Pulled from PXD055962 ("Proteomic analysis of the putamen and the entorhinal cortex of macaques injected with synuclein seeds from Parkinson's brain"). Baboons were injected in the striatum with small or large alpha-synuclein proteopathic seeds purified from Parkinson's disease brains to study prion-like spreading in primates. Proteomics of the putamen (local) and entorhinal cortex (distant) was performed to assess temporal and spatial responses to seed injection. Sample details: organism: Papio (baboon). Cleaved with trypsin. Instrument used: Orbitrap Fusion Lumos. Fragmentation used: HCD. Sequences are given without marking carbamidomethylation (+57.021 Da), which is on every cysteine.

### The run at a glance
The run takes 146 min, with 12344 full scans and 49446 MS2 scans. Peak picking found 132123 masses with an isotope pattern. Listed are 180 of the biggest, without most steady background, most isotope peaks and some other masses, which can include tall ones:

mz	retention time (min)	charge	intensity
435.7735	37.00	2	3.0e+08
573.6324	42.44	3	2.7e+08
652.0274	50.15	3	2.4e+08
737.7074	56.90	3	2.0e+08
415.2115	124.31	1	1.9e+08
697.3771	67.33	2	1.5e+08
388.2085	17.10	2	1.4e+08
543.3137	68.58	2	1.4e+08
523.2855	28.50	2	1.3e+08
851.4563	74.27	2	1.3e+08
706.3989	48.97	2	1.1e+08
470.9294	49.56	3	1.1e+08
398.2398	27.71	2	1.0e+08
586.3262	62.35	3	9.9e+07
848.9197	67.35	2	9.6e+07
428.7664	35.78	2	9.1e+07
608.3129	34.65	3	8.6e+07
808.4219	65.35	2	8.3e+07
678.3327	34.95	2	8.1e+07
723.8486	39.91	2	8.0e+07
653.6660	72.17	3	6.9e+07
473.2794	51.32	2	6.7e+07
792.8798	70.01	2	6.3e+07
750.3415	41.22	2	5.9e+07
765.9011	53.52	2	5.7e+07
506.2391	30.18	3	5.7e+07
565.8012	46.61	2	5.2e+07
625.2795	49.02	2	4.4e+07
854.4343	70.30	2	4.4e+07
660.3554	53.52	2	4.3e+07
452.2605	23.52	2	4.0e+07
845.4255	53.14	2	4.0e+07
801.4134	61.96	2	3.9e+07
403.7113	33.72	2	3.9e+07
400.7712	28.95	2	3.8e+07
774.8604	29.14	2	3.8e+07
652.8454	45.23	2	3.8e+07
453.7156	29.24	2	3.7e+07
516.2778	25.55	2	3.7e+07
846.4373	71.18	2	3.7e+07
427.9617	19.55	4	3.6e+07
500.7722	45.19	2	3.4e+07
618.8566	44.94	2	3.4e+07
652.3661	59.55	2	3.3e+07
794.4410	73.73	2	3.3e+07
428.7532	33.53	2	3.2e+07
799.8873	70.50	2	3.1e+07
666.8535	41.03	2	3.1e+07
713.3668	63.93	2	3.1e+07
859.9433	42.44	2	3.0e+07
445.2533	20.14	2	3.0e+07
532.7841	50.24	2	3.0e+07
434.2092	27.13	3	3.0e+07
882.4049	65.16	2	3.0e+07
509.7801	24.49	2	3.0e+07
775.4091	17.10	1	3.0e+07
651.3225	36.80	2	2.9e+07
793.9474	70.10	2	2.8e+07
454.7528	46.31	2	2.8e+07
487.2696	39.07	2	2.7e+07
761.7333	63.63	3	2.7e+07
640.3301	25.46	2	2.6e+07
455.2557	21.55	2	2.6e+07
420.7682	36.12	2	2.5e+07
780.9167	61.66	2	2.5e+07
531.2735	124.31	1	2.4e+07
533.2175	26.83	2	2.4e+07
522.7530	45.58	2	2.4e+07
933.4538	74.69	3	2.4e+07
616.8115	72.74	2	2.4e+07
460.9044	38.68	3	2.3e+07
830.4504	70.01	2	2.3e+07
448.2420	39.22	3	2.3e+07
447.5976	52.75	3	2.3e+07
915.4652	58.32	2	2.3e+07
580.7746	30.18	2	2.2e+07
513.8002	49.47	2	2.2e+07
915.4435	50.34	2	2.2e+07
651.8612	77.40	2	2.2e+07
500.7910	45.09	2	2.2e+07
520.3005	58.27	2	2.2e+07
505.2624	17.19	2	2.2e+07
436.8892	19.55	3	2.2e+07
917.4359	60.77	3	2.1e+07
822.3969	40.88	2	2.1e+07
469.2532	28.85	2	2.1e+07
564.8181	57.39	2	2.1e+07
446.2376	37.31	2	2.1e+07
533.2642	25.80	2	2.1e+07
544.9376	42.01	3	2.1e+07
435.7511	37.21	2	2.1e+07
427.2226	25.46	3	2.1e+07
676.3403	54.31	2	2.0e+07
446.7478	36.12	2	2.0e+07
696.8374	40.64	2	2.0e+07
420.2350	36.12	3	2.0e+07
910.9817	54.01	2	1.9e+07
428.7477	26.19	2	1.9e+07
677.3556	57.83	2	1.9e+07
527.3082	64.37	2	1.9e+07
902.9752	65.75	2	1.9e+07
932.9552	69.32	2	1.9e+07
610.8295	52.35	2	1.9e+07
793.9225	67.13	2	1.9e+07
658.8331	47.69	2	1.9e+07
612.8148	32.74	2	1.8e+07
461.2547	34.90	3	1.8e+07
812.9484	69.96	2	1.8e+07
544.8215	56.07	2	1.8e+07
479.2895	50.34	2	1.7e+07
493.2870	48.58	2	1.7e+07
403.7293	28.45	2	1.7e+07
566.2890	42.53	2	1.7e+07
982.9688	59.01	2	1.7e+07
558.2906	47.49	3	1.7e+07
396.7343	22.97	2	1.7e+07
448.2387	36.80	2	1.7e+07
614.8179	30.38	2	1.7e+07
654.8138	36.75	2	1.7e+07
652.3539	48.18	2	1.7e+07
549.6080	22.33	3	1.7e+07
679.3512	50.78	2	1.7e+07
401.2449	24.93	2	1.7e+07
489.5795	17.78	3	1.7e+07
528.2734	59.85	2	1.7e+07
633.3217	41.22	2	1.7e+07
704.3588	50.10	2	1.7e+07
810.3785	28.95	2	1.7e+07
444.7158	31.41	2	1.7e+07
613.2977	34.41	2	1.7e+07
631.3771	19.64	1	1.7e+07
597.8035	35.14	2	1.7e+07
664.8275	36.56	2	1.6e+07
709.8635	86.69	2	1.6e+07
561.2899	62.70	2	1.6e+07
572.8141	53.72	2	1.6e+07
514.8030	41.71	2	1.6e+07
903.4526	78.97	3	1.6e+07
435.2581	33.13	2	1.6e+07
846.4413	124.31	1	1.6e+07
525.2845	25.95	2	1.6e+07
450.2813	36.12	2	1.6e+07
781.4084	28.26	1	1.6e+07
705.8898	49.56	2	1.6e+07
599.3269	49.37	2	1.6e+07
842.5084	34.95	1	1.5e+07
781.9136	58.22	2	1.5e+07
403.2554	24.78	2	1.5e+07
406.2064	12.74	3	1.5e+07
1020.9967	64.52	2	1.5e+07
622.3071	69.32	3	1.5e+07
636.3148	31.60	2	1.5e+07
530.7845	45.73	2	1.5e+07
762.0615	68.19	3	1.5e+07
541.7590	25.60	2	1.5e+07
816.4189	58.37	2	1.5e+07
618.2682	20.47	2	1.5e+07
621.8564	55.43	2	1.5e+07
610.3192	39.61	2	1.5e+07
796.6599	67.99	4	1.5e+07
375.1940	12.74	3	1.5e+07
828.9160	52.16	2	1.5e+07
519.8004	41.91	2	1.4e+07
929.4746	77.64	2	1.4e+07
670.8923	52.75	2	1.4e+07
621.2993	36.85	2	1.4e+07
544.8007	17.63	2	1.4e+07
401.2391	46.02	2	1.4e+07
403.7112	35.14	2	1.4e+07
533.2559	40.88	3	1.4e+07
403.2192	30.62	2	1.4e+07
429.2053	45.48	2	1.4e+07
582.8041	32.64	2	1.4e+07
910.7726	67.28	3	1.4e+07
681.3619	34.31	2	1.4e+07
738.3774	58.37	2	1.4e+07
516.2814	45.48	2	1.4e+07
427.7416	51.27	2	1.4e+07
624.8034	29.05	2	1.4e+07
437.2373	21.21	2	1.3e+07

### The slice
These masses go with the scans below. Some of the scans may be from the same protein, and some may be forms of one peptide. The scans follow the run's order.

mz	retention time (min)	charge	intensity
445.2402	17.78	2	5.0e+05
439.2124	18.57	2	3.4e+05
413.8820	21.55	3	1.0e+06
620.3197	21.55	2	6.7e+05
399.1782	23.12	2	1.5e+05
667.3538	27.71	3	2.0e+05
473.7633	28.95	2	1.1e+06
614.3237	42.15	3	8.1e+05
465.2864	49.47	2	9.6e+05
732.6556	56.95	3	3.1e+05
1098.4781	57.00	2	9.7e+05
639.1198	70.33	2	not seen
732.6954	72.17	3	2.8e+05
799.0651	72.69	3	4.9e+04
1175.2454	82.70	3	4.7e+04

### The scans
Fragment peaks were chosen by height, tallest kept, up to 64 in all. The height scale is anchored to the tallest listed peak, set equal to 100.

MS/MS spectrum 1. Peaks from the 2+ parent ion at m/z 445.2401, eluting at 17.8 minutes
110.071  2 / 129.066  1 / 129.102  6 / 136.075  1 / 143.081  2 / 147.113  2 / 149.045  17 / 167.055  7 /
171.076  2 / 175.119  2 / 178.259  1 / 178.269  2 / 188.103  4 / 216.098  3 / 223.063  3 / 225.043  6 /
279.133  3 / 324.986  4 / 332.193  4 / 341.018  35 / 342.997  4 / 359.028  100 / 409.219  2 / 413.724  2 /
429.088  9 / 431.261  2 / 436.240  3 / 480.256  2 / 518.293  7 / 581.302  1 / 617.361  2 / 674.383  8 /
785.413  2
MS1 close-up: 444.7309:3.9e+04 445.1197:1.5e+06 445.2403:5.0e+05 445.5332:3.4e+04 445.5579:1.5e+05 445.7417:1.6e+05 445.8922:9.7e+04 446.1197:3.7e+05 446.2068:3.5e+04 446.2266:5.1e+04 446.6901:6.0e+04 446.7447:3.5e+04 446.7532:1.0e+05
Match: NTGVSVGQK
Confidence: 0.90
Fragment annotation: y7 (674.383); y5 (518.293); y1-H2O (129.102); y3 (332.193); a2 (188.103); b2 (216.098); p-H2O++ (436.240); y6 (617.361); y1 (147.113); y4 (431.261)

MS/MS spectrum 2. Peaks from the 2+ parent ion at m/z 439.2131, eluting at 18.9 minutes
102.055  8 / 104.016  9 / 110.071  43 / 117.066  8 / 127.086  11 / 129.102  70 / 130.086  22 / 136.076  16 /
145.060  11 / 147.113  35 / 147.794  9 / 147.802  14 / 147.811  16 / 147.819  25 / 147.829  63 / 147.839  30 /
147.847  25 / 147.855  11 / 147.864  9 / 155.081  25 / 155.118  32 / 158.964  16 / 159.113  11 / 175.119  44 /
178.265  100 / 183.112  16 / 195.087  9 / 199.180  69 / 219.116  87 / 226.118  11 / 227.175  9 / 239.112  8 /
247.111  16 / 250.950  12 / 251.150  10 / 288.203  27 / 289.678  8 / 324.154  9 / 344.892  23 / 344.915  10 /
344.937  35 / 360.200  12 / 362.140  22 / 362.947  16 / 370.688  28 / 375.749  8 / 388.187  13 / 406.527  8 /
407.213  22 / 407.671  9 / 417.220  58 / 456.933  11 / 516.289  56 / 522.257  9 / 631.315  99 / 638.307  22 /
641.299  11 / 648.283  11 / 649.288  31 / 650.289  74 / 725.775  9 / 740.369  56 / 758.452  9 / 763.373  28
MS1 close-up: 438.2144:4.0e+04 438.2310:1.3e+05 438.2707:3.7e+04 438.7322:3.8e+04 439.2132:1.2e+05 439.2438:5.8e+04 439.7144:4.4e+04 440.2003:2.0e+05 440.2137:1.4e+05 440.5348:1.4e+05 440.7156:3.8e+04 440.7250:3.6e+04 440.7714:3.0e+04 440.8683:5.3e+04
Match: M[+15.9949]VDVGGQR
Confidence: 0.99
Fragment annotation: y6 (631.315); a2 (219.116); y4 (417.220); y5 (516.289); y1 (175.119); b3 (362.140); p-CH4SO++ (407.213); b2 (247.111); b2-CH4SO (183.112); y3 (360.200)

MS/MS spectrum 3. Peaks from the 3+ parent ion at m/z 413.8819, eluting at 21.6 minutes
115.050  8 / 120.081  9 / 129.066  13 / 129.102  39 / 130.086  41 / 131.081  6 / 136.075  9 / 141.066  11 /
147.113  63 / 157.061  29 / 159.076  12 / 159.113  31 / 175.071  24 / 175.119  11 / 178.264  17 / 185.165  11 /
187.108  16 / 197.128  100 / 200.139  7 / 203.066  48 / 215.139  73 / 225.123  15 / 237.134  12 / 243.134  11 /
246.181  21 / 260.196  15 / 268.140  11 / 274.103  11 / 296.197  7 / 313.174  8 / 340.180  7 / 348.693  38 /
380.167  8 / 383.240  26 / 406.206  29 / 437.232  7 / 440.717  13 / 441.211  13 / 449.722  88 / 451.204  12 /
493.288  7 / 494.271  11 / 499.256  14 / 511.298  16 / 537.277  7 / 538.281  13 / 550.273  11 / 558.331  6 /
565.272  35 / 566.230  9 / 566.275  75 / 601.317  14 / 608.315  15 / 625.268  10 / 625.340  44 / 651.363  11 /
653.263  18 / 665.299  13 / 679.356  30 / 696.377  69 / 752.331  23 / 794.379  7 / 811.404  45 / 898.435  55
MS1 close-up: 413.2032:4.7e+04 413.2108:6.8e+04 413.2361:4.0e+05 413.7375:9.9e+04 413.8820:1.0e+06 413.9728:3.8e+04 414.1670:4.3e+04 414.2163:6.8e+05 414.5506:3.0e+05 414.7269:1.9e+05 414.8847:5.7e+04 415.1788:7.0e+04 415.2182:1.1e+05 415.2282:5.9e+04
Match: ELVSDANQHVK
Confidence: 0.99
Fragment annotation: y8++ (449.722); a2 (215.139); y6 (696.377); y1 (147.113); y8 (898.435); int. SD (203.066); y7 (811.404); y5 (625.340); y1-NH3 (130.086); y1-H2O (129.102); y6++ (348.693); int. VS-CO (159.113); y6-NH3 (679.356); y7++ (406.206); y3 (383.240); int. SD-CO (175.071); y2 (246.181); int. VS (187.108); y4 (511.298); b2-H2O (225.123); y5-NH3 (608.315); y9++ (499.256); y8-NH3++ (441.211); y8-H2O++ (440.717); int. HV (237.134); int. ANQH (451.204); b2 (243.134); int. SDA (274.103); y4-NH3 (494.271); y5++ (313.174); int. NQH (380.167); y6-NH3++ (340.180); y7-NH3 (794.379); y4-H2O (493.288)

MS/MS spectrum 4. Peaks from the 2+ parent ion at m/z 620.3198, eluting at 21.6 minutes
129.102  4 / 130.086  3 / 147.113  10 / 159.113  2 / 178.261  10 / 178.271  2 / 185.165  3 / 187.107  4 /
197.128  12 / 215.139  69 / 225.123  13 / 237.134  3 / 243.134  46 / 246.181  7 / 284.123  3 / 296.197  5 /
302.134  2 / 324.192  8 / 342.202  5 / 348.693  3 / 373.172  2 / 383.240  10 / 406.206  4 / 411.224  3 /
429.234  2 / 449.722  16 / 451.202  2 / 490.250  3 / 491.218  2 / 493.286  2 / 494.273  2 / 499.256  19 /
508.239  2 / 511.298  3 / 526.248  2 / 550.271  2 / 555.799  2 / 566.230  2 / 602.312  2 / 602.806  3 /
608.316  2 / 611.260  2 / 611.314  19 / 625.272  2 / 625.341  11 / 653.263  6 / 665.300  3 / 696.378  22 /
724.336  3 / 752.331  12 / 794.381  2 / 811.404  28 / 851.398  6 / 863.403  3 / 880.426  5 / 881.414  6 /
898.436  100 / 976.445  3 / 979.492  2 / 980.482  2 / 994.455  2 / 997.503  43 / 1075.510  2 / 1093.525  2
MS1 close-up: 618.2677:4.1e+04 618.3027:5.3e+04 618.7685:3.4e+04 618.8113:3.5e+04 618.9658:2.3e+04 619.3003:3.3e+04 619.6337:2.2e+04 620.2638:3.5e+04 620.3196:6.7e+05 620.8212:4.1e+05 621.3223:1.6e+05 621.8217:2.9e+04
Same neutral mass as scan 3, in a different charge state and at about the same time. The peaks in common include scan 3's y5, y6, y6++, y7, y7++, y8, y8++ and y9++.
Match: ELVSDANQHVK
Confidence: 0.99
Fragment annotation: y8 (898.436); a2 (215.139); b2 (243.134); y9 (997.503); y7 (811.404); y6 (696.378); y9++ (499.256); p-H2O++ (611.314); y8++ (449.722); b2-H2O (225.123); y5 (625.341); y1 (147.113); y3 (383.240); b3-H2O (324.192); y2 (246.181); y8-NH3 (881.414); b3 (342.202); y8-H2O (880.426); y7++ (406.206); y1-H2O (129.102); int. VS (187.107); y1-NH3 (130.086); y4 (511.298); y9-H2O++ (490.250); b4-H2O (411.224); b9-H2O (976.445); int. HV (237.134); y6++ (348.693); int. VSD-H2O (284.123); y7-NH3 (794.381); int. VS-CO (159.113); int. VSD (302.134); y9-NH3 (980.482); b5-H2O (526.248); y5-NH3 (608.316); y10++ (555.799); b10 (1093.525); b10-H2O (1075.510); b9 (994.455); int. VSDA (373.172); b4 (429.234); y9-H2O (979.492); y4-H2O (493.286); y4-NH3 (494.273); int. ANQH (451.202)

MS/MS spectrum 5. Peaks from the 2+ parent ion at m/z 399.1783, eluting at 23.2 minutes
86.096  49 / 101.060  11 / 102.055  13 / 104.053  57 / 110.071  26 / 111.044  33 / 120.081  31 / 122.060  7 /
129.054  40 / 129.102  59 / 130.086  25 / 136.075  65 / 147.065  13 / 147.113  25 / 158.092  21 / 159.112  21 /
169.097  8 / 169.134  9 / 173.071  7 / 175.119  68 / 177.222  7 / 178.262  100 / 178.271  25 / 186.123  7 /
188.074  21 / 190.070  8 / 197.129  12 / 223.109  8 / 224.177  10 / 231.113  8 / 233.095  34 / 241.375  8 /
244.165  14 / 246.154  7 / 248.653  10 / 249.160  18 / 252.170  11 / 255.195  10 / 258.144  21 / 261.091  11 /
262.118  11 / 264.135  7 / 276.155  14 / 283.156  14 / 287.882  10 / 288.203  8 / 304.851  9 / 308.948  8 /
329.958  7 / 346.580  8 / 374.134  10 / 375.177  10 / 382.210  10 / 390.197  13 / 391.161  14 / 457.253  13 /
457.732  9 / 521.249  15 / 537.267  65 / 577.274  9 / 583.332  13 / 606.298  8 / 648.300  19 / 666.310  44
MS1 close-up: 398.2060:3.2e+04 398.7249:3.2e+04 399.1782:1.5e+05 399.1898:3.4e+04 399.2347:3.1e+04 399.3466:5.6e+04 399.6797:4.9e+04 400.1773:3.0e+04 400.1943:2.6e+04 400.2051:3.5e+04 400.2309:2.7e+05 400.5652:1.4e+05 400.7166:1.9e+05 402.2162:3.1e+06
Match: none found

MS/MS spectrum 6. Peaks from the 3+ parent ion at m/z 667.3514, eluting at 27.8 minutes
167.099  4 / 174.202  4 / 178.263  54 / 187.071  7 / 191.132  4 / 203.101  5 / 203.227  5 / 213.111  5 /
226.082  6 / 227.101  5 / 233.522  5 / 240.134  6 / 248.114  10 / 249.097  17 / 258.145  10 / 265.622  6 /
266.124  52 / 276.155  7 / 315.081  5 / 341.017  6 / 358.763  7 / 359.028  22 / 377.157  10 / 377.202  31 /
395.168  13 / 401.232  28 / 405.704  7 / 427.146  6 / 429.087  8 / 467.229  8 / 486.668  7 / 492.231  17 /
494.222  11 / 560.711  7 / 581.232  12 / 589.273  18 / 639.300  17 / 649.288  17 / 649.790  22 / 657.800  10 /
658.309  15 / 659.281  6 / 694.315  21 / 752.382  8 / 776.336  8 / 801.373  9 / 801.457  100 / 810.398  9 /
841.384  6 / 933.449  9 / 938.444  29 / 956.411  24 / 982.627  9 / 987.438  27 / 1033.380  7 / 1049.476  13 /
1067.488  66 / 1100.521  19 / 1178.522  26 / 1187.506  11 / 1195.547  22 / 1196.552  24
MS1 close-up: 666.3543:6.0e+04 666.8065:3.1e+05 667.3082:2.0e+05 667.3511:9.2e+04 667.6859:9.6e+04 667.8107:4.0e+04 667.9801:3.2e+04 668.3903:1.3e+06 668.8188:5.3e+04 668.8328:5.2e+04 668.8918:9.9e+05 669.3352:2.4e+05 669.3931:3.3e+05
Match: GTSGTKEDPNLVPSVTNKR
Confidence: 0.60
Fragment annotation: y7 (801.457); y7++ (401.232); b10 (987.438); b11 (1100.521); b10++ (494.222); b8 (776.336)

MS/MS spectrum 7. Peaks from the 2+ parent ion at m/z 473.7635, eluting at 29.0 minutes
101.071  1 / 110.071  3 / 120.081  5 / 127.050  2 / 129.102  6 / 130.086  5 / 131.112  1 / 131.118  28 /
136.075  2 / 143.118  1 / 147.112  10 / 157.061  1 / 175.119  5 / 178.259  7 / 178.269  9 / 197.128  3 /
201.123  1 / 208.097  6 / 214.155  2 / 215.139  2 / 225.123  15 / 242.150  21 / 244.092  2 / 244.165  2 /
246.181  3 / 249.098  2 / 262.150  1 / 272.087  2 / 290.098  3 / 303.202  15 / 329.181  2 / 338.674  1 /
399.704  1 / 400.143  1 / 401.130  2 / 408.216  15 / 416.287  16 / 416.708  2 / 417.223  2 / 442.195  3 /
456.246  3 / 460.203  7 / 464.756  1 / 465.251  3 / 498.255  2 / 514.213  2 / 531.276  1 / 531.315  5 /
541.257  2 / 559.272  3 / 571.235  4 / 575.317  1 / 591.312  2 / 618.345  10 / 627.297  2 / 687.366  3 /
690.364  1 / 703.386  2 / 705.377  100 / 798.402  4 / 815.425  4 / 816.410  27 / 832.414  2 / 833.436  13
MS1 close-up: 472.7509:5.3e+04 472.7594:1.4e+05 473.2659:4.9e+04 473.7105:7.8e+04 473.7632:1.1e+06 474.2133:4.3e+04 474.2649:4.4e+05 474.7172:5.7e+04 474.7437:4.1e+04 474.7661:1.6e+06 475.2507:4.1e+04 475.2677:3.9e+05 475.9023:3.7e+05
Match: LQSSDLGVK
Confidence: 0.99
Fragment annotation: y7 (705.377); y8-NH3 (816.410); b2 (242.150); y4 (416.287); y8-H2O++ (408.216); y3 (303.202); b2-NH3 (225.123); y8 (833.436); y1 (147.112); y6 (618.345); y1-H2O (129.102); y1-NH3 (130.086); y5 (531.315); y8-H2O (815.425); y7-H2O (687.366); y2 (246.181); int. SSD (290.098); p-NH3++ (465.251); a2 (214.155); int. SSD-H2O (272.087); b6-NH3 (627.297); b3 (329.181); y8++ (417.223); b5-NH3 (514.213); p-H2O++ (464.756); immonium Q (101.071)

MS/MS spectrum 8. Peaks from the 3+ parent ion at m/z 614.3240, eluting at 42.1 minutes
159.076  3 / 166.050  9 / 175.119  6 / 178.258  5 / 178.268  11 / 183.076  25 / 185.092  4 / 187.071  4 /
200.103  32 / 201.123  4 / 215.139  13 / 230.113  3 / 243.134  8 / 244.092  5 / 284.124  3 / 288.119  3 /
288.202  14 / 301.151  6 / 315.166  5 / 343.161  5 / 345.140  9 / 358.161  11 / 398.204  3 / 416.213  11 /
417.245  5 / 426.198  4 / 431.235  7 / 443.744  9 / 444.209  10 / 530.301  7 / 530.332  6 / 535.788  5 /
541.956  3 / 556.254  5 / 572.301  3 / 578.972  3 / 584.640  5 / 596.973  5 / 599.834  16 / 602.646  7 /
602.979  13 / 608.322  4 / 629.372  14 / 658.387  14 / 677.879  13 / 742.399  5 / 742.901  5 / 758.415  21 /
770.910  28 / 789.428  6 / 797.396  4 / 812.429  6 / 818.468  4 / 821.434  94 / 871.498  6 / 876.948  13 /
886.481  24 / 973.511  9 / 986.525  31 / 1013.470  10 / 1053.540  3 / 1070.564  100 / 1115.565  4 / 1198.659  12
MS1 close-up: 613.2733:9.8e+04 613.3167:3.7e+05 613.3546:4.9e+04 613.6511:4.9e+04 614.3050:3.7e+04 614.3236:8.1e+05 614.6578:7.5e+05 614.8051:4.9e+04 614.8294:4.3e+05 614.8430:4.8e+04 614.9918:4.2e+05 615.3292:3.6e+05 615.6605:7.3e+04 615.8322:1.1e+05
Match: AQTGEGVKPSPMQLELR
Confidence: 0.99
Fragment annotation: y9 (1070.564); y15++ (821.434); b2 (200.103); y14++ (770.910); b2-NH3 (183.076); y7 (886.481); y10++ (599.834); y5 (658.387); y2 (288.202); y12++ (677.879); int. LE-CO (215.139); y16-NH3++ (876.948); y10 (1198.659); y7++ (443.744); y8 (973.511); int. TGEG (345.140); int. LE (243.134); y1 (175.119); y6 (789.428); y4 (530.332); b3 (301.151); y15-H2O++ (812.429); int. GEG (244.092); y13++ isotope (742.901); y13++ (742.399); y9++ (535.788); int. GEGV (343.161); y3 (417.245); p-H2O+++ (608.322); int. GE (187.071); int. PS (185.092); y9-NH3 (1053.540); b3-NH3 (284.124); int. QT (230.113); int. TG (159.076); int. TGE (288.119)

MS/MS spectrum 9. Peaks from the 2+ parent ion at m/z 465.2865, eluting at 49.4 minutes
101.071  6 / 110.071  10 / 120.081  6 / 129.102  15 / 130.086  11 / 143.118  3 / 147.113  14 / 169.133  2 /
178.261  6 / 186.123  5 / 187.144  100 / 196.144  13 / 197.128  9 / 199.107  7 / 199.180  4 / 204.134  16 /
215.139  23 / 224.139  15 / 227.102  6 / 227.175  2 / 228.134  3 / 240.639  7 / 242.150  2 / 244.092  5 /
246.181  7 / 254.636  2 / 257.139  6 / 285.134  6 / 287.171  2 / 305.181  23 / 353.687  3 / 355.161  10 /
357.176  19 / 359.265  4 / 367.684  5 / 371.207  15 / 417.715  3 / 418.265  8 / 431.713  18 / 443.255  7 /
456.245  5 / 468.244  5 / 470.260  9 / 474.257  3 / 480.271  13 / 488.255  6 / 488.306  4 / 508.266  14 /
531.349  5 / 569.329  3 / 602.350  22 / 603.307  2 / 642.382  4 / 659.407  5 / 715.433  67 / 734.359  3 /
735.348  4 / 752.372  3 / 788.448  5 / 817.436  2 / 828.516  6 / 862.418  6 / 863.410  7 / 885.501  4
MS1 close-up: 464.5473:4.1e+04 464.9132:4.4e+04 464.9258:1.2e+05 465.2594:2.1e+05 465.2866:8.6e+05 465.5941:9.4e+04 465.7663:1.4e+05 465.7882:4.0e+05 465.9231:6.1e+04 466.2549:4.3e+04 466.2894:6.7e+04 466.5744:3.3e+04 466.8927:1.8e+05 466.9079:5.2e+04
Match: TLINELVK
Confidence: 0.99
Fragment annotation: a2 (187.144); y6 (715.433); b2 (215.139); y5 (602.350); int. INE (357.176); y1-H2O (129.102); y1 (147.113); y1-NH3 (130.086); int. LINE (470.260); b2-H2O (197.128); y2 (246.181); y7 (828.516); int. NELV (456.245); int. NE (244.092); int. LI-CO (199.180); y3 (359.265); y4 (488.306); int. IN (228.134); int. LI (227.175)

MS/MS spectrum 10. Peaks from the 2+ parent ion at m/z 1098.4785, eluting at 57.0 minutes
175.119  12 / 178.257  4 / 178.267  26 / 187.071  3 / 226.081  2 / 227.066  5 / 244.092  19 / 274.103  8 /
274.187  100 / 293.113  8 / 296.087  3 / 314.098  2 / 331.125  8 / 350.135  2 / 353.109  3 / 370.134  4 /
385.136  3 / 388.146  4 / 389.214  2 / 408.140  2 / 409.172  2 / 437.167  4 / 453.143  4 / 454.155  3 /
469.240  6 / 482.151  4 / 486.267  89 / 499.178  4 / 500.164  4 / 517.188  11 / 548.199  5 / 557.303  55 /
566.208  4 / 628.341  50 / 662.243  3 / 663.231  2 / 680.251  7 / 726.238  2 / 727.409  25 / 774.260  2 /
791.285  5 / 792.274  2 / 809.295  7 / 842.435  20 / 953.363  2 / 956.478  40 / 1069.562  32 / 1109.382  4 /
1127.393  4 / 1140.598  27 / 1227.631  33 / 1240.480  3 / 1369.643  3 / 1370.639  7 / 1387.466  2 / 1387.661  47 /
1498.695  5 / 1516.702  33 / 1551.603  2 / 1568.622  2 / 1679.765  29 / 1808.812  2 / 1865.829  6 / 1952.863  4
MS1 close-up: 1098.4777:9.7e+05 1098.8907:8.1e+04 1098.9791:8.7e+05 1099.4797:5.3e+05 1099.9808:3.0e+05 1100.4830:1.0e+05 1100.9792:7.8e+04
Match: DQSGEYECSALNDVAAPDVR
Confidence: 0.99
Fragment annotation: y2 (274.187); y4 (486.267); y5 (557.303); y6 (628.341); y13 (1387.661); y9 (956.478); y12 (1227.631); y14 (1516.702); y10 (1069.562); y15 (1679.765); y11 (1140.598); y7 (727.409); y8 (842.435); b2 (244.092); y1 (175.119); b5 (517.188); int. SGE (274.103); int. EY (293.113); b3 (331.125); b6 (680.251); b7 (809.295); y13-NH3 (1370.639); y17 (1865.829); y4-NH3 (469.240); b2-NH3 (227.066); y14-H2O (1498.695); b7-H2O (791.285); b10 (1127.393); b10-H2O (1109.382); b4-H2O (370.134); y18 (1952.863); int. YEC (453.143); b5-NH3 (500.164); b5-H2O (499.178); int. SGEY (437.167); b4 (388.146); b6-H2O (662.243); b11 (1240.480); int. GE (187.071); y13-H2O (1369.643); b7-NH3 (792.274); y3 (389.214); y16 (1808.812); b3-NH3 (314.098); b14 (1568.622); b6-NH3 (663.231); b2-H2O (226.081); int. GEY (350.135)

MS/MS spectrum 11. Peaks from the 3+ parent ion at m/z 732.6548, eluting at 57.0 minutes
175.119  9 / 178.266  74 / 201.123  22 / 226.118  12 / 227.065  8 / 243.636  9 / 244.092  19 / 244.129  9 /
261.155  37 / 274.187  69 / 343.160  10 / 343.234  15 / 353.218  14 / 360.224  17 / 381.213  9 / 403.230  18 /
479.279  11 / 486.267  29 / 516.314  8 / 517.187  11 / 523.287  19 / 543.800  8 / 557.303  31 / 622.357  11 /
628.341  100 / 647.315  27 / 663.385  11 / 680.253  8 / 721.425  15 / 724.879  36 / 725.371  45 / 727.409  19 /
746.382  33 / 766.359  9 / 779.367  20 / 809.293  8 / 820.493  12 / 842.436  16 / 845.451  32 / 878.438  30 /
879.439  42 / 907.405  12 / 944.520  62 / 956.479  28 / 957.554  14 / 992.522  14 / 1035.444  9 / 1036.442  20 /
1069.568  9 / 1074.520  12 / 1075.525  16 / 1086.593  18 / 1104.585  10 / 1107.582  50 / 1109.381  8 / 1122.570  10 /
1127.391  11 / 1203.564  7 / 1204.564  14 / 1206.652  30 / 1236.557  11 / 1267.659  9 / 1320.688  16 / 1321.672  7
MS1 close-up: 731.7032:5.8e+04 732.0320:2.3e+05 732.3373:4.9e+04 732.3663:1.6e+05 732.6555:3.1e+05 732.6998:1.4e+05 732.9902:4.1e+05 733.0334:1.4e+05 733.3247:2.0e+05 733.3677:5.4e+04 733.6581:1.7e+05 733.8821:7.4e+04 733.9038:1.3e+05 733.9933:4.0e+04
Same neutral mass as scan 10, in a different charge state and at about the same time. The peaks in common include that scan's y2, y4, y5, y6, y7, y8, y9 and y10.
Match: DQSGEYECSALNDVAAPDVR
Confidence: 0.99
Fragment annotation: y6 (628.341); y2 (274.187); y5 (557.303); y4 (486.267); y9 (956.479); b2 (244.092); y7 (727.409); y8 (842.436); b5 (517.187); b10 (1127.391); int. LND (343.160); y4++ (243.636); y10 (1069.568); y1 (175.119); b10-H2O (1109.381); b7 (809.293); b2-NH3 (227.065); b6 (680.253)

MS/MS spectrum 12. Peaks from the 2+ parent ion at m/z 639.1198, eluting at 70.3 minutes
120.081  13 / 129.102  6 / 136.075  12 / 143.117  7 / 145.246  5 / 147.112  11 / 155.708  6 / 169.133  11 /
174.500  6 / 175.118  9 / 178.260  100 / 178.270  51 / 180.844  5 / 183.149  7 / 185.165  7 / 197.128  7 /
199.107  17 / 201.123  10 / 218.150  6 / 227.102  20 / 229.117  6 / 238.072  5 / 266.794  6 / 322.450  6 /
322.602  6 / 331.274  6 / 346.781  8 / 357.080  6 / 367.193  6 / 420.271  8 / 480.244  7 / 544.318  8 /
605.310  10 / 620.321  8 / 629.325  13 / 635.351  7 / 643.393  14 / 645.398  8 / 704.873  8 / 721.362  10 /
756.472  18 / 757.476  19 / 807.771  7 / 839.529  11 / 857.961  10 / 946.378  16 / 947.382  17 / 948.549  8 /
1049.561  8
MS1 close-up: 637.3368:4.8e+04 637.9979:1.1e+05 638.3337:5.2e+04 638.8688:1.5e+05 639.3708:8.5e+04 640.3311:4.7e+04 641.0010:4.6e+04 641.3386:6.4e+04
Match: not identified

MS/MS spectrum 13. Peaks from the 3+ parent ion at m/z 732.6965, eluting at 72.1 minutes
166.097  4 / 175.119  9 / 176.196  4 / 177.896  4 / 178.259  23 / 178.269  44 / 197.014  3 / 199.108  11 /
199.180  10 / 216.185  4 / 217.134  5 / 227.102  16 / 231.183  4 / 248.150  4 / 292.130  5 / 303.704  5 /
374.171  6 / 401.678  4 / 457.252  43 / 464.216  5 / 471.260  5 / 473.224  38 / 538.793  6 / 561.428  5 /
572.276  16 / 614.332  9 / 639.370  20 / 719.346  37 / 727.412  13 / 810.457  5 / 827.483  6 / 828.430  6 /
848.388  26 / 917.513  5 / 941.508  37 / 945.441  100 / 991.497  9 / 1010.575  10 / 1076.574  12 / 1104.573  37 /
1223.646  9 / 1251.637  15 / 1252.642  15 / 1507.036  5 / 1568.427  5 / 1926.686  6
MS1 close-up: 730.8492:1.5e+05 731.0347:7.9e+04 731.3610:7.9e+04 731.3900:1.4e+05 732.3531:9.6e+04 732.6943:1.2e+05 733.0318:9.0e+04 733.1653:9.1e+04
Match: ILYSHLVDYFPEFDGPQR
Confidence: 0.99
Fragment annotation: y8 (945.441); y4 (457.252); y8++ (473.224); b9 (1104.573); b8 (941.508); y6 (719.346); y7 (848.388); int. PE (227.102); y5 (572.276); b10 isotope (1252.642); b10 (1251.637); b6 (727.412); a9 (1076.574); int. PE-CO (199.108); a2 (199.180); b5 (614.332); a10 (1223.646); y1 (175.119); int. FPE (374.171); y8-H2O++ (464.216); b8++ (471.260)

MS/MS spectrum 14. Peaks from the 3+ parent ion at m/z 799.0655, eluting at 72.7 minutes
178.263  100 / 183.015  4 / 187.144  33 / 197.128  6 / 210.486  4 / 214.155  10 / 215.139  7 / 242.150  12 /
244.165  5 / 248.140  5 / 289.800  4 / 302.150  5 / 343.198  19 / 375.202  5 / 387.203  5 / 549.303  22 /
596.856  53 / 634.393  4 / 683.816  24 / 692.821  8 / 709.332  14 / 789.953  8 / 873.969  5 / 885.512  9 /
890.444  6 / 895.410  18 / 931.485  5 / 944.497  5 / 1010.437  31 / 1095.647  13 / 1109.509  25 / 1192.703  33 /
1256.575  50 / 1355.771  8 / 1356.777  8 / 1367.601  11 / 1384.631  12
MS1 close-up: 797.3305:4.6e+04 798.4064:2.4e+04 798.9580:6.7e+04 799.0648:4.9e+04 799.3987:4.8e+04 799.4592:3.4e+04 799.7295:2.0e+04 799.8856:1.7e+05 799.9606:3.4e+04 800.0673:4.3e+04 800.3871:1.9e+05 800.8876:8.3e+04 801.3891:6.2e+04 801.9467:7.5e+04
Match: unidentified
A peptide near this m/z would explain some peaks: TIQFVDWCPTGFK/2 at m/z 799.89, with b2 (215.139); b3 (343.198); y5 (549.303); y6 (709.332); b7 (890.444); y7 (895.410); y8 (1010.437); y9 (1109.509); y10 (1256.575); y11 (1384.631)

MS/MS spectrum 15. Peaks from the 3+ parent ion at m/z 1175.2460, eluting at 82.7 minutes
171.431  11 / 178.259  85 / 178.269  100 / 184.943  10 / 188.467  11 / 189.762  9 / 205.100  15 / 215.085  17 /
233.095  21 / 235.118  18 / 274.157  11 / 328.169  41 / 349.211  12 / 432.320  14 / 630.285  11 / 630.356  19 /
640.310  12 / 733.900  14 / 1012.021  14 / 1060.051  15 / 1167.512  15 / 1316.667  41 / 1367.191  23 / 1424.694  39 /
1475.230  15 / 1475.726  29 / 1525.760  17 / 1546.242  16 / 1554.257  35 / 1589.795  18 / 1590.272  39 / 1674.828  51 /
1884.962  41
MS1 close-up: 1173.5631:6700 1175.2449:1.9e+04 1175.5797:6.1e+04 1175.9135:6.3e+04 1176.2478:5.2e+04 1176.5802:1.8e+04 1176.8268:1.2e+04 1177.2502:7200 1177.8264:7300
Match: MTIAGTTDTPTDVTPHPIPSEEDINFILNEVR
Confidence: 0.90
Fragment annotation: y14 (1674.828); b3-H2O (328.169); y16 (1884.962); y23++ (1316.667); y25++ (1424.694); y28++ (1554.257); y26++ isotope (1475.726); y24++ (1367.191); b2 (233.095); y5 (630.356); int. PH (235.118); y29++ (1589.795); y27++ (1525.760); b2-H2O (215.085); y18++ (1060.051); a2 (205.100); y26++ (1475.230)

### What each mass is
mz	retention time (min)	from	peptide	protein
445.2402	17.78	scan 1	NTGVSVGQK	OPCML
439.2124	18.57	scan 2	M[+15.9949]VDVGGQR	GNAQ
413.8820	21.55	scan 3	ELVSDANQHVK	PPP2R1A
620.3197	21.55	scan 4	ELVSDANQHVK	PPP2R1A
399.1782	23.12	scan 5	unknown	-
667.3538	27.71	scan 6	GTSGTKEDPNLVPSVTNKR (uncertain)	Cytochrome c oxidase subunit 5B, mitochondrial (A0A096NGT5), if the peptide is right
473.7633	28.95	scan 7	LQSSDLGVK	RUN and FYVE domain containing 3 (A0A2I3NCK7)
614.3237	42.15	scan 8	AQTGEGVKPSPMQLELR	RRP1B
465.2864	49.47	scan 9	TLINELVK	DYNC1H1
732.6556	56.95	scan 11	DQSGEYECSALNDVAAPDVR	OPCML
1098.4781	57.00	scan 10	DQSGEYECSALNDVAAPDVR	OPCML
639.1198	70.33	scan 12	unknown	-
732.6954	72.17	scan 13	ILYSHLVDYFPEFDGPQR	a variant or close relative of GNAQ
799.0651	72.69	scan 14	unknown	-
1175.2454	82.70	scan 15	MTIAGTTDTPTDVTPHPIPSEEDINFILNEVR	GPD2

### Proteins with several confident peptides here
- Scans 1, 10 and 11: 2 peptides of Opioid binding protein/cell adhesion molecule like (OPCML, A0A096ND39, Papio anubis). These scans cover residues 188-207 and 224-232 of its 338 residues.
- Scans 2 and 13: 2 peptides of Guanine nucleotide-binding protein subunit alpha (GNAQ, A0A2I3N8F4, Papio anubis) or of its close relatives.